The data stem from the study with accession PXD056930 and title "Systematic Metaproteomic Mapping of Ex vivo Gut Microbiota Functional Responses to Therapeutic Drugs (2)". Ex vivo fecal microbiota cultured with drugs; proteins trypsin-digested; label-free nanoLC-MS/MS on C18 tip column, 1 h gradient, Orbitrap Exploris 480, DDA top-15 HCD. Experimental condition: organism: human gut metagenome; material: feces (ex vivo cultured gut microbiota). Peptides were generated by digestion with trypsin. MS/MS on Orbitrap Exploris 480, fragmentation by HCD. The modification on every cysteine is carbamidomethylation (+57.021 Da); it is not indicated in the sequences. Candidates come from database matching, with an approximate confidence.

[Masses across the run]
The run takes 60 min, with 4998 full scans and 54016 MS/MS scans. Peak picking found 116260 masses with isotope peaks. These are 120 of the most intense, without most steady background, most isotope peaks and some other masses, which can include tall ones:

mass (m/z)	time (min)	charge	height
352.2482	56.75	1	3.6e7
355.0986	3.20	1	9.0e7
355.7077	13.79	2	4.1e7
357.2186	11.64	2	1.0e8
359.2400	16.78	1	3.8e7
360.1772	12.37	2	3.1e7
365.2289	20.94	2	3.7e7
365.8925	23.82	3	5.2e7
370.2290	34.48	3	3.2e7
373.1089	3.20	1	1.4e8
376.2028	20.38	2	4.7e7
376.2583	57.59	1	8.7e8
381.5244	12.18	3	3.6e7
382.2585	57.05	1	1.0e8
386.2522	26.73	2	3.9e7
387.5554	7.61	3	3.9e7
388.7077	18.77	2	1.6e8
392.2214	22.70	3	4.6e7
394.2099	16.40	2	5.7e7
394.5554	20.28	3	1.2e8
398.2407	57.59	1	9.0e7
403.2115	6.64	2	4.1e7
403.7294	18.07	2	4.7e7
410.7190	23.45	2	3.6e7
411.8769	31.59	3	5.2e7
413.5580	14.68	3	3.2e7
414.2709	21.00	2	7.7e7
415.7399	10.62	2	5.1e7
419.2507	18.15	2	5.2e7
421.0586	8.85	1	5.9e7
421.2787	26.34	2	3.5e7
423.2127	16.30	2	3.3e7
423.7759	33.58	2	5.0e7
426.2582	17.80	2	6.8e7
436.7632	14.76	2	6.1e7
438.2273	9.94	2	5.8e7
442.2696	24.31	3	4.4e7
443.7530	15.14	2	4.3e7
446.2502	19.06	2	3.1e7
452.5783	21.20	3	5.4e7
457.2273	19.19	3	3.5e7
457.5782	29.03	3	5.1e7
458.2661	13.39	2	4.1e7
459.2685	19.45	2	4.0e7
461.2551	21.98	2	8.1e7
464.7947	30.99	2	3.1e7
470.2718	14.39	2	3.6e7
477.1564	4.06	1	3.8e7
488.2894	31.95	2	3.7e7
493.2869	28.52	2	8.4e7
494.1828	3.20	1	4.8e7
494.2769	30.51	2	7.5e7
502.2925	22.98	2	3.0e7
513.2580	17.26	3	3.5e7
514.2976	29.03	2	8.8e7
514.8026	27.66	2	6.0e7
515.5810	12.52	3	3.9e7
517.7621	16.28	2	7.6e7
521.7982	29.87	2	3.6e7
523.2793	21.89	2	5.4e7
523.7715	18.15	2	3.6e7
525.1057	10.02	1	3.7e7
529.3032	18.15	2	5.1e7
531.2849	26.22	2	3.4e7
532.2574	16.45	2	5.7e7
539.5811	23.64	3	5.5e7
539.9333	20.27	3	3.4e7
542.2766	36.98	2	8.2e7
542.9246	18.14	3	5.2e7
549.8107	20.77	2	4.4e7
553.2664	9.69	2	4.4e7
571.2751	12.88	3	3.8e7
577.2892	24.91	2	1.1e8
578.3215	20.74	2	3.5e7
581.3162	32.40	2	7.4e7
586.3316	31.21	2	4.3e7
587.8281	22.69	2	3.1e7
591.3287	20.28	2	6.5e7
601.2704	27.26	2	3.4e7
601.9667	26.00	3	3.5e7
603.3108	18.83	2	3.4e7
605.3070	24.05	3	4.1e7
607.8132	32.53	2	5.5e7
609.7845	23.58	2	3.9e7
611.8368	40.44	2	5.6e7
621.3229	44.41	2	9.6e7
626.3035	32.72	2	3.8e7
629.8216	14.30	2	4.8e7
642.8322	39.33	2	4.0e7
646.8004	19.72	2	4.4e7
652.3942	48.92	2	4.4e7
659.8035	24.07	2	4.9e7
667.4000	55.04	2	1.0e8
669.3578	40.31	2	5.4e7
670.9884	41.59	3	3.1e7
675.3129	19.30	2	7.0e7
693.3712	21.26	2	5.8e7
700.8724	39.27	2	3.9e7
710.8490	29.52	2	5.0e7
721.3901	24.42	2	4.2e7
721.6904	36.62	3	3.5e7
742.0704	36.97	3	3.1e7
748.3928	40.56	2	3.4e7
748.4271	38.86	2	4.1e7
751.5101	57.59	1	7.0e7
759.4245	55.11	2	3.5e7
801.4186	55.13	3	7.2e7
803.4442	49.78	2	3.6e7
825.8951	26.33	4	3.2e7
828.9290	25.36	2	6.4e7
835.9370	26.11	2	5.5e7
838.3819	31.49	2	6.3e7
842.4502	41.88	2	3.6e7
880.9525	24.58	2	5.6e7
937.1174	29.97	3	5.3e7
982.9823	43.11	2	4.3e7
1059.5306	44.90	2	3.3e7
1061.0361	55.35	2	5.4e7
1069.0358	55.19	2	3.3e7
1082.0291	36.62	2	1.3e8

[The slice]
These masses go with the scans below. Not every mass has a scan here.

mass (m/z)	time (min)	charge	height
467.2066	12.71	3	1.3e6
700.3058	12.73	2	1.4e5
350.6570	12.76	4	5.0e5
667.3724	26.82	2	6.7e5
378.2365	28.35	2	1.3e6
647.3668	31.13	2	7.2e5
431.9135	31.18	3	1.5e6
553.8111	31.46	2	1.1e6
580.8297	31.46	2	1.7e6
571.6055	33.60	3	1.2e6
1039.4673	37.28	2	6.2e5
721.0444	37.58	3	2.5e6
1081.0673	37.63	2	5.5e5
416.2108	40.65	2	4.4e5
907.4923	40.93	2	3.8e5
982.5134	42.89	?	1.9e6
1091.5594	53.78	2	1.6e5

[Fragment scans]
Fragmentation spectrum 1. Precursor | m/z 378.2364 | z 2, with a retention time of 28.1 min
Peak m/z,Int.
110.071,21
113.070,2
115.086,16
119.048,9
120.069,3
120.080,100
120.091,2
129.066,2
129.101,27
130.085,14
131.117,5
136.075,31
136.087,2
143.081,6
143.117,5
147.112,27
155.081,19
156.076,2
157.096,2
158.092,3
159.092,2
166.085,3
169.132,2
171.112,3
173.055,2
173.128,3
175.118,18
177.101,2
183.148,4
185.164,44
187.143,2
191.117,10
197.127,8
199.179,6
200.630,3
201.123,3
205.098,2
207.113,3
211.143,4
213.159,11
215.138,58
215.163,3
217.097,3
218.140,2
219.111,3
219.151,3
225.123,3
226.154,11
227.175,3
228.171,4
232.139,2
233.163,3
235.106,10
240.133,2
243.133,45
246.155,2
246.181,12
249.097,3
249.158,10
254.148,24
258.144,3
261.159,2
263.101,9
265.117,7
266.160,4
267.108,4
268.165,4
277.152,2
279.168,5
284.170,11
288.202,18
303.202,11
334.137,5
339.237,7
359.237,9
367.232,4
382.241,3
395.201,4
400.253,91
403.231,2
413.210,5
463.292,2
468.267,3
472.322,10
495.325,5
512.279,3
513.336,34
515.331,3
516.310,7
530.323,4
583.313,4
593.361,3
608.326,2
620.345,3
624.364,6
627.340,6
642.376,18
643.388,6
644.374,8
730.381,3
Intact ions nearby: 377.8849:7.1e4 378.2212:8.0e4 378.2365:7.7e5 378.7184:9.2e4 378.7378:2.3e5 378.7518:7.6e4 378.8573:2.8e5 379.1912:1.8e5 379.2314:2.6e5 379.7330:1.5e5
Leading candidate: LEIPGVK - firm, 99%
Ions assigned:
y1-H2O	129.101
y1-NH3	130.085
y1	147.112
y4++	200.630
a2	215.138
b2-H2O	225.123
y2-H2O	228.171
b2	243.133
y2	246.181
int PGV	254.148
int IPG	268.165
y3	303.202
int IPGV	367.232
y4-H2O	382.241
y4	400.253
y5	513.336
y6-H2O	624.364
y6	642.376

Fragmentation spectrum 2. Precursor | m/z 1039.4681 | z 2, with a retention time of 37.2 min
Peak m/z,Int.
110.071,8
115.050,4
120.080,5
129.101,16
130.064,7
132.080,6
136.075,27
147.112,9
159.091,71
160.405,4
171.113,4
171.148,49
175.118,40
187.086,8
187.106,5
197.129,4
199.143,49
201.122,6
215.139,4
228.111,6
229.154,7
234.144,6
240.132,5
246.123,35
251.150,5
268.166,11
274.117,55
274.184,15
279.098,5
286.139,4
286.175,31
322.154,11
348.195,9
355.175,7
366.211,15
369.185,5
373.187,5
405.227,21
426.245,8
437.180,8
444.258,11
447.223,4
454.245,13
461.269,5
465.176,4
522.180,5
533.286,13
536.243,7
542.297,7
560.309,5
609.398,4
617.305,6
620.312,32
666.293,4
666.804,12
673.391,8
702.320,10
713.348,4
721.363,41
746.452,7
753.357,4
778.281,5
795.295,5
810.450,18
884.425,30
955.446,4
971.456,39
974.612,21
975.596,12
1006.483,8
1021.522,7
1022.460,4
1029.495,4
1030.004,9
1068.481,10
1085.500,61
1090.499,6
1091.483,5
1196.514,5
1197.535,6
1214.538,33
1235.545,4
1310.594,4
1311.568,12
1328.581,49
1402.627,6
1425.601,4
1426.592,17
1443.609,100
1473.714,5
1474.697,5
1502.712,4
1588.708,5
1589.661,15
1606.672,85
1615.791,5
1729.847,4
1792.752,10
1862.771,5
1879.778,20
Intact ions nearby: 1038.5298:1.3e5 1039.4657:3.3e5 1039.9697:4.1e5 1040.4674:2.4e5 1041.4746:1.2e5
Leading candidate: VVSWYDNENSYTSQMVR - firm, 99%
Ions assigned:
imm(Y)	136.075
imm(W)	159.091
a2	171.148
y1	175.118
int VS	187.106
b2	199.143
int SW-CO	246.123
b3-H2O	268.166
int SW	274.117
y2	274.184
int YD	279.098
b3	286.175
int VSW-H2O	355.175
int VSW	373.187
y3	405.227
int SWY	437.180
b4-H2O	454.245
int WYD	465.176
int YDNE	522.180
y4	533.286
b5-H2O	617.305
y5	620.312
y6	721.363
y7	884.425
y8	971.456
y9-NH3	1068.481
y9	1085.500
y10	1214.538
y11-NH3	1311.568
y11	1328.581
y12-H2O	1425.601
y12-NH3	1426.592
y12	1443.609
y13	1606.672
y14	1792.752
y15-NH3	1862.771
y15	1879.778

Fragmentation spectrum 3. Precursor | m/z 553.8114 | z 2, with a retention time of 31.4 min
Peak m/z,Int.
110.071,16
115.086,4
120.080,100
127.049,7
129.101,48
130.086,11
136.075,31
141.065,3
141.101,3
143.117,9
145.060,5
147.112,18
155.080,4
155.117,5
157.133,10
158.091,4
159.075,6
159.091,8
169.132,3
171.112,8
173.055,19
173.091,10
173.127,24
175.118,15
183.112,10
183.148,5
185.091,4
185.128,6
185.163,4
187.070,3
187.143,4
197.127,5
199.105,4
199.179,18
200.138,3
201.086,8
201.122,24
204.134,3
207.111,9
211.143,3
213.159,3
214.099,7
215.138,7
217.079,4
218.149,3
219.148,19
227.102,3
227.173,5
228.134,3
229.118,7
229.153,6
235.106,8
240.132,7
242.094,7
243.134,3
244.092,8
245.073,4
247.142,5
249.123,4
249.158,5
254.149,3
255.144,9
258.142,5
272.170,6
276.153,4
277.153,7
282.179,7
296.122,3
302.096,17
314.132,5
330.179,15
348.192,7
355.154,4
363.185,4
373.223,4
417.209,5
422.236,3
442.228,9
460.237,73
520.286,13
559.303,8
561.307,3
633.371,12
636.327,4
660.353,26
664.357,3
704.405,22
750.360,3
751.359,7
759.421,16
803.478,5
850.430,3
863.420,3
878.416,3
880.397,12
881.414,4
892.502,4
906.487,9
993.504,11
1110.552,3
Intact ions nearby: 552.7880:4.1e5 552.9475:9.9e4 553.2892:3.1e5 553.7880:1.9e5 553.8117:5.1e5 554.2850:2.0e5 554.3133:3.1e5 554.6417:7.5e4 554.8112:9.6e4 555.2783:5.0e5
Leading candidate: LSFVTVPSEK - firm, 99%
Ions assigned:
imm(F)	120.080
y1-H2O	129.101
y1-NH3	130.086
y1	147.112
a2	173.127
b2-H2O	183.112
b2	201.122
y2-H2O	258.142
y2	276.153
int PSE-H2O	296.122
int PSE	314.132
b3-H2O	330.179
b3	348.192
y3	363.185
y4-H2O	442.228
y4	460.237
y5	559.303
y6	660.353
y7	759.421
y8	906.487

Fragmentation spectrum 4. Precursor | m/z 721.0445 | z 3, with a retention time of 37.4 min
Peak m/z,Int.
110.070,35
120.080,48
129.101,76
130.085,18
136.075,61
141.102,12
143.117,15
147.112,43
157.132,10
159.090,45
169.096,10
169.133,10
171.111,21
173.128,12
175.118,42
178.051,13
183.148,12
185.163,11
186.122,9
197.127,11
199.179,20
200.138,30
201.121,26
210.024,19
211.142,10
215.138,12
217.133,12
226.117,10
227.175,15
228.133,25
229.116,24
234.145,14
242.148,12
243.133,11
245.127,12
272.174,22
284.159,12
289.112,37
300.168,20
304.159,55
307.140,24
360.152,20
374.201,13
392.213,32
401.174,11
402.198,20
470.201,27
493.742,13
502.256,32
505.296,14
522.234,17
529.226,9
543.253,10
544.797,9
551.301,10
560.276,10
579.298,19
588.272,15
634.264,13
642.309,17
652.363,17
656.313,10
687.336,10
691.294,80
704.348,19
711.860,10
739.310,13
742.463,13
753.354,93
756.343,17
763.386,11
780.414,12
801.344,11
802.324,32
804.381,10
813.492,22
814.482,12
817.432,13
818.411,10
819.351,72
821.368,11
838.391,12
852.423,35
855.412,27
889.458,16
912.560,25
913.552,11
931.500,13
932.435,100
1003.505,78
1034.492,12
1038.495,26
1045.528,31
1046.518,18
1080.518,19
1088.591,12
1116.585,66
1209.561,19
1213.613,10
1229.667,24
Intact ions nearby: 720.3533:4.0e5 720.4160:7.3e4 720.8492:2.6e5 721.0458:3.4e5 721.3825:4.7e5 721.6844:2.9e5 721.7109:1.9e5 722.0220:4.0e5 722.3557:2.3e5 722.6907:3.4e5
Leading candidate: WLAAHPNVNIIIQGNTDER - firm, 99%
Ions assigned:
imm(H)	110.070
imm(W)	159.090
y1	175.118
a2	272.174
b2	300.168
y2	304.159
y3-H2O	401.174
b9-NH3++	493.742
b9++	502.256
a5	551.301
b5	579.298
y6	691.294
y7-H2O	801.344
y7-NH3	802.324
y7	819.351
b8	889.458
y8	932.435
b9	1003.505
a10	1088.591
b10	1116.585
b11	1229.667
Probable second peptide in the scan: LGEDNINVVEGNEQFISASK [z=3] - y1 147.112, b2 171.111, y2 234.145, y4 392.213, y5 505.296, y6 652.363, b7 756.343, y7 780.414, b8 855.412, y10 1080.518, y11 1209.561

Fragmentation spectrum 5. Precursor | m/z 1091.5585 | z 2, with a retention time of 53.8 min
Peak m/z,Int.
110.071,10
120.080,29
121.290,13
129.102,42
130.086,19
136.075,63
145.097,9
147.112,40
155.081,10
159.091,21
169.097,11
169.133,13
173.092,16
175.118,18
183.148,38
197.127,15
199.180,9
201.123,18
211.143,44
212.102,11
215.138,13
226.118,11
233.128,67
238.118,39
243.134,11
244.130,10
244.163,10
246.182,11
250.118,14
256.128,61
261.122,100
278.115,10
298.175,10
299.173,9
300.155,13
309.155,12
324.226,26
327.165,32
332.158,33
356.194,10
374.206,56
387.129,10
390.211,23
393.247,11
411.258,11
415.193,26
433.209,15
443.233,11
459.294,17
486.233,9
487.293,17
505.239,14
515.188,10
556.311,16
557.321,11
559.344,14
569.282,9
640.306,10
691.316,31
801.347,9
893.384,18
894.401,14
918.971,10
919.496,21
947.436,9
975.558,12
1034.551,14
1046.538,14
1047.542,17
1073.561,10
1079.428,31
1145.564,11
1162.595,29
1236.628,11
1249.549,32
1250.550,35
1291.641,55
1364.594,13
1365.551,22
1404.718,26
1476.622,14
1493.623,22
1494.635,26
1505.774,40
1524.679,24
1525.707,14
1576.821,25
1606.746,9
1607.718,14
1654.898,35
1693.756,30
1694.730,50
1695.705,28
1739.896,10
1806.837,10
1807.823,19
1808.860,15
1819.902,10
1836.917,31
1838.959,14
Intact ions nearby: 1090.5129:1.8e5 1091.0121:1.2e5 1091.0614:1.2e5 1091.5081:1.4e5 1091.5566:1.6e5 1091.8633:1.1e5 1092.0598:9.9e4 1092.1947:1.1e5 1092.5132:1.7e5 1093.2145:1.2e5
Leading candidate: ATTAPYATIEQDFNVAELVK isolated at M+1 - firm, 99%
Ions assigned:
imm(F)	120.080
y1-H2O	129.102
y1-NH3	130.086
imm(Y)	136.075
a2	145.097
y1	147.112
b2-H2O	155.081
b2	173.092
y2	246.182
b3-H2O	256.128
int VAE	300.155
b4-H2O	327.165
int APY	332.158
int TAPY	433.209
y5	559.344
y16++	918.971
y9	1034.551
y19-H2O++	1046.538
y10-NH3	1145.564
y10	1162.595
y11	1291.641
y12	1404.718
y13	1505.774
y14	1576.821
y15	1739.896
y16-NH3	1819.902
y16	1836.917

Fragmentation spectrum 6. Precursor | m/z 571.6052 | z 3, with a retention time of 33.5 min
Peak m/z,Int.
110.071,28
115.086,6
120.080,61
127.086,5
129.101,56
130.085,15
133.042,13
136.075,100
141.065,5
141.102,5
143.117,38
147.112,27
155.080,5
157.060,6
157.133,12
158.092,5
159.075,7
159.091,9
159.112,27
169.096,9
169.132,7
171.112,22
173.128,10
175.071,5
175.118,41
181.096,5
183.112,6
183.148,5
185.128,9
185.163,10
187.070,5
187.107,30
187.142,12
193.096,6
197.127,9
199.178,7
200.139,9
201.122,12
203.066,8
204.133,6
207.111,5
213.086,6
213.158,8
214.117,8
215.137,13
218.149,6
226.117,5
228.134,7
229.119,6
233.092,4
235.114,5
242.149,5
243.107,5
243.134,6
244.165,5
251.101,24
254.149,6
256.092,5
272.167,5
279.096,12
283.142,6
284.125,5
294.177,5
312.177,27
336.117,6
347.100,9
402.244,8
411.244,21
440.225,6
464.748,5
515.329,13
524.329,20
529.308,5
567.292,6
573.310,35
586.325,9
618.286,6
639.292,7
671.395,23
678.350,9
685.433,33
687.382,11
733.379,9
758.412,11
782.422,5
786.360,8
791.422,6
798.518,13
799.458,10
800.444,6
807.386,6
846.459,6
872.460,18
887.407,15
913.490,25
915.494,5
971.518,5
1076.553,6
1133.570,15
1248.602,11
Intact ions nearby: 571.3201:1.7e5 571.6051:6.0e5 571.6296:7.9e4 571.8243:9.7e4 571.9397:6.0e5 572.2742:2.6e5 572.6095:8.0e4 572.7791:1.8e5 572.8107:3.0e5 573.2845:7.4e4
Leading candidate: VSDYDGYNQFLVHR - firm, 99%
Ions assigned:
imm(H)	110.071
imm(F)	120.080
imm(Y)	136.075
y1-NH3	158.092
a2	159.112
b2-H2O	169.096
y1	175.118
b2	187.107
y4-NH3++	254.149
b3-H2O	284.125
y2	312.177
int YDG	336.117
y3	411.244
y4	524.329
y9++	567.292
y5	671.395
y6-NH3	782.422
y6	799.458
y7	913.490
y8	1076.553
y9	1133.570
y10	1248.602
Probable second peptide in the scan: GLVNATGPWVK [z=2] - y1 147.112, b2 171.112, y4 529.308, y6 687.382, y7 758.412, y8 872.460

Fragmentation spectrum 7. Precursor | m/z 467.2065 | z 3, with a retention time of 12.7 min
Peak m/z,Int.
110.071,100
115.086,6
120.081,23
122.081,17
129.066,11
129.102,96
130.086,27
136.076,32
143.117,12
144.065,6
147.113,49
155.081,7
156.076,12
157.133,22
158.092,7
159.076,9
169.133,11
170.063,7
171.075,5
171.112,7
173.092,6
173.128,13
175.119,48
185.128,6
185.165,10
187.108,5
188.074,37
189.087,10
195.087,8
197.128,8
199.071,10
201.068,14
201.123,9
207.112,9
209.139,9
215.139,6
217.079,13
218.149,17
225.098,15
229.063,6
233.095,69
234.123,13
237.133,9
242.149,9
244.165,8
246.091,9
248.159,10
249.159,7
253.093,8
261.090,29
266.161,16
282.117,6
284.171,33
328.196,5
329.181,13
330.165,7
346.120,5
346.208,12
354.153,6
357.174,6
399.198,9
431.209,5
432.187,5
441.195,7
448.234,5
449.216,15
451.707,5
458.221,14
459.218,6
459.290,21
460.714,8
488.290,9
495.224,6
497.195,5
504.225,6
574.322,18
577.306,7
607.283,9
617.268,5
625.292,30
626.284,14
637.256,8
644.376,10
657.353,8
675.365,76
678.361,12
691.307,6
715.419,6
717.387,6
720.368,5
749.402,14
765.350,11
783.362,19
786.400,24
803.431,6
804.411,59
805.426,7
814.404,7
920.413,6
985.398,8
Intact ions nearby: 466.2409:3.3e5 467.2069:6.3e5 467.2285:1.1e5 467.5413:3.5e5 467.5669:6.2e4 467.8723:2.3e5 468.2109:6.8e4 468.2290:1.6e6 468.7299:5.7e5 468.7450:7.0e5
Leading candidate: MNFSHGTPEDHK - firm, 99%
Ions assigned:
imm(H)	110.071
imm(F)	120.081
y1-H2O	129.102
y1-NH3	130.086
y1	147.113
b2-NH3	229.063
b2	246.091
y2-H2O	266.161
int SHG	282.117
y2	284.171
y3	399.198
y8-H2O++	451.707
y8++	460.714
y9-H2O++	495.224
y9++	504.225
y5-H2O	607.283
y5	625.292
y7-H2O	765.350
y7	783.362
y8	920.413

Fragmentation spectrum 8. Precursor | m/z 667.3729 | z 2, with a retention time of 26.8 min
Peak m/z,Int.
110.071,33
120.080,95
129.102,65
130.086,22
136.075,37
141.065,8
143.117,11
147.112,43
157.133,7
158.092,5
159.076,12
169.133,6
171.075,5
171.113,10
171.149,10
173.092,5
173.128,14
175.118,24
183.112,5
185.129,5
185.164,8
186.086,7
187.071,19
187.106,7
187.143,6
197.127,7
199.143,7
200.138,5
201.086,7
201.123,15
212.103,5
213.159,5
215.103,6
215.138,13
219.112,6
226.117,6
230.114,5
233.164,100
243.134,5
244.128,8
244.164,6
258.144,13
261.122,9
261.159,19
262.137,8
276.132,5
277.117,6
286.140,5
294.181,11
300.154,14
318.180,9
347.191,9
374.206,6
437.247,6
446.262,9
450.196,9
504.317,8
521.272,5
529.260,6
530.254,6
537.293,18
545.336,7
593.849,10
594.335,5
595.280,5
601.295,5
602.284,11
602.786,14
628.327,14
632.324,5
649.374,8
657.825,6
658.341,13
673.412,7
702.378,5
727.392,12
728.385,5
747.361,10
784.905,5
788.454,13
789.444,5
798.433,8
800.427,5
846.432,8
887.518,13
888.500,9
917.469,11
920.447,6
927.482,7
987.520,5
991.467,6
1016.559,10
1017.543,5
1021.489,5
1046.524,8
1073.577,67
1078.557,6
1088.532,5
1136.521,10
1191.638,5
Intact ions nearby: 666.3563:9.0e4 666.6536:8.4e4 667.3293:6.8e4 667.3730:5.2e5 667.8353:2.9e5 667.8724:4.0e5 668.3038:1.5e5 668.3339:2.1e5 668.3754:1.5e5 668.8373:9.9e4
Leading candidate: FIGEVDKVVAEK - firm, 99%
Ions assigned:
imm(F)	120.080
y1-H2O	129.102
y1-NH3	130.086
y1	147.112
a2	233.164
y2-H2O	258.144
b2	261.159
int GEV	286.140
int IGE	300.154
b3	318.180
y3	347.191
y4	446.262
y10++	537.293
y5	545.336
y6	673.412
y7	788.454
y8	887.518
y9	1016.559
y10	1073.577

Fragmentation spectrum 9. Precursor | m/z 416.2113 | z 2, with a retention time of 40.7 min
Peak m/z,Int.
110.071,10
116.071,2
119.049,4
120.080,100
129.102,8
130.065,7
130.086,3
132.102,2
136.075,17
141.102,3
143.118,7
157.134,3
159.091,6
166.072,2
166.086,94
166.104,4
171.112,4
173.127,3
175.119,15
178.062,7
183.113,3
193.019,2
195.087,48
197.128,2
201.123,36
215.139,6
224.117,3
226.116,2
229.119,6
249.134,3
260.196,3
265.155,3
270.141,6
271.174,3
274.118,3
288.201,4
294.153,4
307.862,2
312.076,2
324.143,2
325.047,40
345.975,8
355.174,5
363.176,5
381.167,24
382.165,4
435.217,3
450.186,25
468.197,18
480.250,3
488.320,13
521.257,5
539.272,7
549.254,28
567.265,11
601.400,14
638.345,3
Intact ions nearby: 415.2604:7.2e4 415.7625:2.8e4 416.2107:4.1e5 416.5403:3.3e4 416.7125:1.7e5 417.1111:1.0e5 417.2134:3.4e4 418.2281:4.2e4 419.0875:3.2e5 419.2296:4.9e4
Leading candidate: GHWSVVF - good, 95%
Ions assigned:
imm(H)	110.071
imm(F)	120.080
imm(W)	159.091
y1	166.086
b2	195.087
y2	265.155
int WS	274.118
int HW	324.143
b3	381.167
b4-H2O	450.186
b4	468.197
a5	539.272
b5-H2O	549.254
b5	567.265

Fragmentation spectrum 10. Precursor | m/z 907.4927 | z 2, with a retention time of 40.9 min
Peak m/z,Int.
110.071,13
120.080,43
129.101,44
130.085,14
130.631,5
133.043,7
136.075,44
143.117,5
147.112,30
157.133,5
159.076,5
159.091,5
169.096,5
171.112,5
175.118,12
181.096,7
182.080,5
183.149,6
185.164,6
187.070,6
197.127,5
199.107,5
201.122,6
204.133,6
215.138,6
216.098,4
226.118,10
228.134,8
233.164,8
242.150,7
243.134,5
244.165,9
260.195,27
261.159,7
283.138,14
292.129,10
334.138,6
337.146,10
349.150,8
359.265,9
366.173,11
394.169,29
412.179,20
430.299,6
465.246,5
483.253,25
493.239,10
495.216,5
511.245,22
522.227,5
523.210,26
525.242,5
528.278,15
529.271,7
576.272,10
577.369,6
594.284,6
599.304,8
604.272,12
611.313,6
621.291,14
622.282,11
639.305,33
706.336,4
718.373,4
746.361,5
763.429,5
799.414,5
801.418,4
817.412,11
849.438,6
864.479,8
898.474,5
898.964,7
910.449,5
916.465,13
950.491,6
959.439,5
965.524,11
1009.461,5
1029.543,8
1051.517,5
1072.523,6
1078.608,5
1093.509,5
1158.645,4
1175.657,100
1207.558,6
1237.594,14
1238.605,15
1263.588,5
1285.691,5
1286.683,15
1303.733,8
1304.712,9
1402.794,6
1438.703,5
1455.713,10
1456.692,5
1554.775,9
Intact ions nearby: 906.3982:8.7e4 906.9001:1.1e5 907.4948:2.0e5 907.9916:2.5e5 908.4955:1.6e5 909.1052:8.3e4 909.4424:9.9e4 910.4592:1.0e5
Leading candidate: KN[-17.0265]GEVQPLTTGEFAVLK - fair, 70% / none of these - speculative, 30%
Ions assigned:
imm(F)	120.080
y1-H2O	129.101
y1-NH3	130.085
int AV-CO	143.117
y1	147.112
int TG	159.076
int AV	171.112
int GE	187.070
int LT-H2O	197.127
int LT	215.138
b2	226.118
int VQ	228.134
y2	260.195
b3	283.138
int GEF	334.138
y3	359.265
b4-H2O	394.169
b4	412.179
y4	430.299
a5	483.253
b5-H2O	493.239
b5	511.245
y5	577.369
int PLTTGE	599.304
a6	611.313
b6-H2O	621.291
b6-NH3	622.282
b6	639.305
y7	763.429
b8	849.438
y8	864.479
precursor-H2O++	898.474
precursor-NH3++	898.964
b9	950.491
y9	965.524
b10	1051.517
y10	1078.608
y11-NH3	1158.645
y11	1175.657
b12	1237.594
b12 M+1	1238.605
y12-H2O	1285.691
y12-NH3	1286.683
y12	1303.733
y13	1402.794
b14	1455.713
b15	1554.775

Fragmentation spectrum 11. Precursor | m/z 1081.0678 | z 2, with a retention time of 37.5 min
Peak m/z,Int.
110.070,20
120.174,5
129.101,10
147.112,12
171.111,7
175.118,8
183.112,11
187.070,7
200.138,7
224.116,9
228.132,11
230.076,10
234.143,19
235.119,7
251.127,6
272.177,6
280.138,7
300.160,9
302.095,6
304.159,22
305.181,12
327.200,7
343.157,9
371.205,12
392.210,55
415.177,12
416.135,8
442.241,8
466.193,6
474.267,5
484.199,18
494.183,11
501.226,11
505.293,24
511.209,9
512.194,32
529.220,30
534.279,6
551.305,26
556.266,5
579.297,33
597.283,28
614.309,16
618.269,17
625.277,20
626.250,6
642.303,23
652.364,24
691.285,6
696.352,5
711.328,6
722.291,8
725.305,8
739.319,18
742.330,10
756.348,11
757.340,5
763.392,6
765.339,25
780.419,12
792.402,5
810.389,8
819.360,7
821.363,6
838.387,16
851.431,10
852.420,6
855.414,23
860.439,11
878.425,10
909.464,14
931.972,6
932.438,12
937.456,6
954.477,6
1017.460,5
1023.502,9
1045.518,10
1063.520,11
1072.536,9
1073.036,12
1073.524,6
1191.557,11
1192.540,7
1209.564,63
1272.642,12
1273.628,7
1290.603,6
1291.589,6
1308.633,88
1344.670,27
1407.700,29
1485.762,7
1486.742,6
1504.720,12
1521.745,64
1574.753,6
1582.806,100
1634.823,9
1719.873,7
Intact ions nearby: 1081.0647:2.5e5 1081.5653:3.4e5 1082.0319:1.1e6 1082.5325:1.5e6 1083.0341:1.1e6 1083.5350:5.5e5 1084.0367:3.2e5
The same neutral mass as scan 4, at another charge and at about the same time. The peaks in common include that scan's b5, y1, y2, y7 and y8.
Leading candidate: WLAAHPNVNIIIQGNTDER - good, 90%
Ions assigned:
imm(H)	110.070
y1	175.118
a2	272.177
y2	304.159
b3	371.205
b4	442.241
a5	551.305
b5	579.297
y7	819.360
y15-H2O++	851.431
y15++	860.439
y8	932.438
y9	1045.518
precursor-NH3++	1072.536
precursor-NH3++ M+1	1073.036
y11	1272.642
y13	1485.762
y14	1582.806
y15	1719.873
Probable second peptide in the scan: LGEDNINVVEGNEQFISASK [z=2] - y1 147.112, b2 171.111, y2 234.143, y3 305.181, y4 392.210, b4 415.177, y5 505.293, b5 529.220, b6 642.303, y6 652.364, b7 756.348, y7 780.419, b8 855.414, y8 909.464, b9 954.477, y9 1023.502, y11 1209.564, y12 1308.633, y13 1407.700, y14 1521.745, y15 1634.823

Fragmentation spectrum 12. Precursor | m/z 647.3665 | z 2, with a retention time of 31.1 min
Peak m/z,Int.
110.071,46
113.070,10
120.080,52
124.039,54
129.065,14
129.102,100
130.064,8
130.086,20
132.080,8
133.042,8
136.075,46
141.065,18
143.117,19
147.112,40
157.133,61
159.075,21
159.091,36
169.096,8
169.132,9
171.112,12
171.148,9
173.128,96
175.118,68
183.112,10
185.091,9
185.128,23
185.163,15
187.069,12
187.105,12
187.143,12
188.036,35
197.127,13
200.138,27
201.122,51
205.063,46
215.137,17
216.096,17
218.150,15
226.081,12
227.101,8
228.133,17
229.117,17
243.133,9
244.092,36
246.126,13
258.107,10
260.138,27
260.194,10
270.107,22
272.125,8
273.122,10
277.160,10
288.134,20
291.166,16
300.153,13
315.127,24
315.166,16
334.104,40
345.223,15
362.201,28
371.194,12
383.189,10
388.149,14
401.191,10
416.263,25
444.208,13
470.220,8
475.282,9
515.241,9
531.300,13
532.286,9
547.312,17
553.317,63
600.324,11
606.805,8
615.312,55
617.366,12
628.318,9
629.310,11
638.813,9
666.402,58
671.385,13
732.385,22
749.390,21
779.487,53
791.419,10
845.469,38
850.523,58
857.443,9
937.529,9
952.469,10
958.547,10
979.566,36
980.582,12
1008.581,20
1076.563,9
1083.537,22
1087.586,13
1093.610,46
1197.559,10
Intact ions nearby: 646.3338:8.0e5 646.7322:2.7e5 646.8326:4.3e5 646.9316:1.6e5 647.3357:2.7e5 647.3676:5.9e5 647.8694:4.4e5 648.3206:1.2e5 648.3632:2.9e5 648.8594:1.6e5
Leading candidate: SLNEALIHAGIR - firm, 99%
Ions assigned:
imm(H)	110.071
a2	173.128
y1	175.118
b2-H2O	183.112
b2	201.122
int NEA	315.127
b3	315.166
y3	345.223
y4	416.263
b4	444.208
b5	515.241
y10++	547.312
y5	553.317
y6	666.402
y7	779.487
y8	850.523
y9	979.566
y10	1093.610
Probable second peptide in the scan: GM[+15.9949]EILDAAIAGSK [z=2] - y1 147.112, b2 205.063, y3 291.166, b3 334.104, y4 362.201, y8 732.385, y9 845.469, y10 958.547

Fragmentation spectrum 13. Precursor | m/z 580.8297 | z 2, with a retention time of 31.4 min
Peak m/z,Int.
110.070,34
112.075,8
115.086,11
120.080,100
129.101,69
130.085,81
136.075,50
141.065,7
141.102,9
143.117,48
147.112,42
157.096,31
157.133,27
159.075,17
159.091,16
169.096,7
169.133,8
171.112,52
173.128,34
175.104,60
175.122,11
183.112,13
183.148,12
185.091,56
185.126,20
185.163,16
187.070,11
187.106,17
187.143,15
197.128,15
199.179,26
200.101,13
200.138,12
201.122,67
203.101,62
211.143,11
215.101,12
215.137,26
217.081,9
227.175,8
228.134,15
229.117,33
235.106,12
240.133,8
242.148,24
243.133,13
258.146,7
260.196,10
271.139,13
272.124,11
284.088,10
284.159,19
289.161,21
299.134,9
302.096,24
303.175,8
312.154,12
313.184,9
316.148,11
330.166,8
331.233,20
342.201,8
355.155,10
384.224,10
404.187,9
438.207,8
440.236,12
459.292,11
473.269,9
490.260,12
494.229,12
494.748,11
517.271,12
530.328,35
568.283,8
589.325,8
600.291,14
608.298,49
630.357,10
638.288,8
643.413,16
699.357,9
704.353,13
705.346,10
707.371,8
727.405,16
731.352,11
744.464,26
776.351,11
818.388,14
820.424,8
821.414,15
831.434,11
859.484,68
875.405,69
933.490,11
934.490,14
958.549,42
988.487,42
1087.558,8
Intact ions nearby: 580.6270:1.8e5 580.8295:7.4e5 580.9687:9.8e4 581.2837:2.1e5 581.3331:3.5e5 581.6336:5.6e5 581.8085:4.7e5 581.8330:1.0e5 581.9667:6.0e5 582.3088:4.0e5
Leading candidate: TTVDTIAQAIK - firm, 99%
Ions assigned:
y1-H2O	129.101
y1-NH3	130.085
y1	147.112
b2-H2O	185.091
b2	203.101
y2	260.196
int AQA	271.139
b3-H2O	284.159
int DTI-H2O	312.154
int IAQ	313.184
int TVD	316.148
int DTI	330.166
y3	331.233
int IAQA	384.224
y4	459.292
y5	530.328
y6	643.413
y7	744.464
y8	859.484
y9	958.549
Probable second peptide in the scan: VAALEGDVLGSYQHGAR [z=3] - b2 171.112, b3 242.148, y3 303.175, y4 440.236, y6 731.352, y7 818.388, y8 875.405, y9 988.487, y10 1087.558

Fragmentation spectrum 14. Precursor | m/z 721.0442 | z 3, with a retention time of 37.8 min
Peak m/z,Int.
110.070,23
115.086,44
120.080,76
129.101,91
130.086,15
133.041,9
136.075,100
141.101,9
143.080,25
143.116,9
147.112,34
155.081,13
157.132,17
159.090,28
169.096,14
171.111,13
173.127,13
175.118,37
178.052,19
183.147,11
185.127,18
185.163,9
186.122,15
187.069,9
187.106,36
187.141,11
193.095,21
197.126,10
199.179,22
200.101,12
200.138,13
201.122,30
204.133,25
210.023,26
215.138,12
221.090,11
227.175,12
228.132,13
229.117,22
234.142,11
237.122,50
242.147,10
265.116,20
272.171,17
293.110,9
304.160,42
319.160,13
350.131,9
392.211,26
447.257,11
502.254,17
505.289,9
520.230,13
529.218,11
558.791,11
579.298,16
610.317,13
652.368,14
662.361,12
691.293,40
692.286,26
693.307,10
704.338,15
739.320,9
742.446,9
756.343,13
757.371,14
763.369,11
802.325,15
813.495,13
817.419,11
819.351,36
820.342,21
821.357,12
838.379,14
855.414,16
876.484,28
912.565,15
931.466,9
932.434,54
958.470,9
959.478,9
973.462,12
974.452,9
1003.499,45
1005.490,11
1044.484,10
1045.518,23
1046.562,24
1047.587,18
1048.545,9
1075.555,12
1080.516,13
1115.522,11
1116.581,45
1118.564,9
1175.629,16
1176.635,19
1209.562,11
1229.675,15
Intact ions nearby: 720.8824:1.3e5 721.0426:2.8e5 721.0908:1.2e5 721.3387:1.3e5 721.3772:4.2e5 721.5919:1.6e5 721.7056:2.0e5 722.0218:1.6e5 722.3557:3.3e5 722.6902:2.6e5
Same precursor as scan 4 and at about the same time. The peaks in common include scan 4's b9++, b10, b11, y1, y2, y6, y7 and y8.
Leading candidate: WLAAHPNVNIIIQGNTDER - firm, 99%
Ions assigned:
imm(H)	110.070
imm(W)	159.090
y1	175.118
a2	272.171
y2	304.160
b9++	502.254
y4	520.230
b10++	558.791
b5	579.298
y6	691.293
y7-NH3	802.325
y7	819.351
y17++	931.466
y8	932.434
b9	1003.499
y9	1045.518
b10	1116.581
b11	1229.675
Probable second peptide in the scan: LGEDNINVVEGNEQFISASK [z=3] - y1 147.112, b2 171.111, y2 234.142, y4 392.211, y5 505.289, b5 529.218, b7 756.343, b8 855.414, y10 1080.516, y11 1209.562

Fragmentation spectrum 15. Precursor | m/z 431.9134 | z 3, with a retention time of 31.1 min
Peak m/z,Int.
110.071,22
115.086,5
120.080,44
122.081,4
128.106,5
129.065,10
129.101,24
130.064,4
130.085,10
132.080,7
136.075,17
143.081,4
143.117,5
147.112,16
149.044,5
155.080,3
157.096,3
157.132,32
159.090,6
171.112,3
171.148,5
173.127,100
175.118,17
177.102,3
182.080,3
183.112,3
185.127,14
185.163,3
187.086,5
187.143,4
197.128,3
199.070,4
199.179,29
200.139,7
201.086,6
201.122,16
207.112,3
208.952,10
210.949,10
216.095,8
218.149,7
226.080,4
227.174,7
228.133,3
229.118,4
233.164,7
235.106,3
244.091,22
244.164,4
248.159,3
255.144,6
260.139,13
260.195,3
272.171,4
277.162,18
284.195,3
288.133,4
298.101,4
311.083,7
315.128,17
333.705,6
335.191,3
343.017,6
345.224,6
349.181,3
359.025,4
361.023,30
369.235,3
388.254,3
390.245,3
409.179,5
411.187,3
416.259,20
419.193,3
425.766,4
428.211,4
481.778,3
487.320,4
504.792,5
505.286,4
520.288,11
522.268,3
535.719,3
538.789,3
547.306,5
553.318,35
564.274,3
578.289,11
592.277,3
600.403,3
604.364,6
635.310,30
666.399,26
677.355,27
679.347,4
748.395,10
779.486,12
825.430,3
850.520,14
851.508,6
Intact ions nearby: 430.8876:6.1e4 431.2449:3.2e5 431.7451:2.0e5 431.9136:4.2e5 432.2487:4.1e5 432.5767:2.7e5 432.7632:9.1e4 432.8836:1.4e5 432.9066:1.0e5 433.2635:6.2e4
Same neutral mass as scan 12, in a different charge state and at about the same time. Recurring here: scan 12's y1, y3, y4, y5, y6, y7, y8 and y10++.
Leading candidate: SLNEALIHAGIR - firm, 99%
Ions assigned:
imm(H)	110.071
a2	173.127
y1	175.118
b2-H2O	183.112
b2	201.122
y5++	277.162
int NEA	315.128
y6++	333.705
y3	345.224
y7++	390.245
y4	416.259
y8++	425.766
int LNEA	428.211
y10-NH3++	538.789
y10++	547.306
y5	553.318
y6	666.399
y7	779.486
y8	850.520

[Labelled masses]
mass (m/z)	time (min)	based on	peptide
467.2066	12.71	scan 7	MNFSHGTPEDHK
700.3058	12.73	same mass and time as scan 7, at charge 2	MNFSHGTPEDHK
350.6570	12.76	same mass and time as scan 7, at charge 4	MNFSHGTPEDHK
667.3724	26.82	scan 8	FIGEVDKVVAEK
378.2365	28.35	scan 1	LEIPGVK
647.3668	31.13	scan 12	SLNEALIHAGIR
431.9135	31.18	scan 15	SLNEALIHAGIR
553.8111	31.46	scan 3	LSFVTVPSEK
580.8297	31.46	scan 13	TTVDTIAQAIK
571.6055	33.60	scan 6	VSDYDGYNQFLVHR
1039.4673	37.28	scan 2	VVSWYDNENSYTSQMVR
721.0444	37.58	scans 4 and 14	WLAAHPNVNIIIQGNTDER
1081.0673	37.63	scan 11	WLAAHPNVNIIIQGNTDER
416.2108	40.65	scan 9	GHWSVVF
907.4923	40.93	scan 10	KN[-17.0265]GEVQPLTTGEFAVLK (uncertain)
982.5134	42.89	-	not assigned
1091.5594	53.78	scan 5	ATTAPYATIEQDFNVAELVK isolated at M+1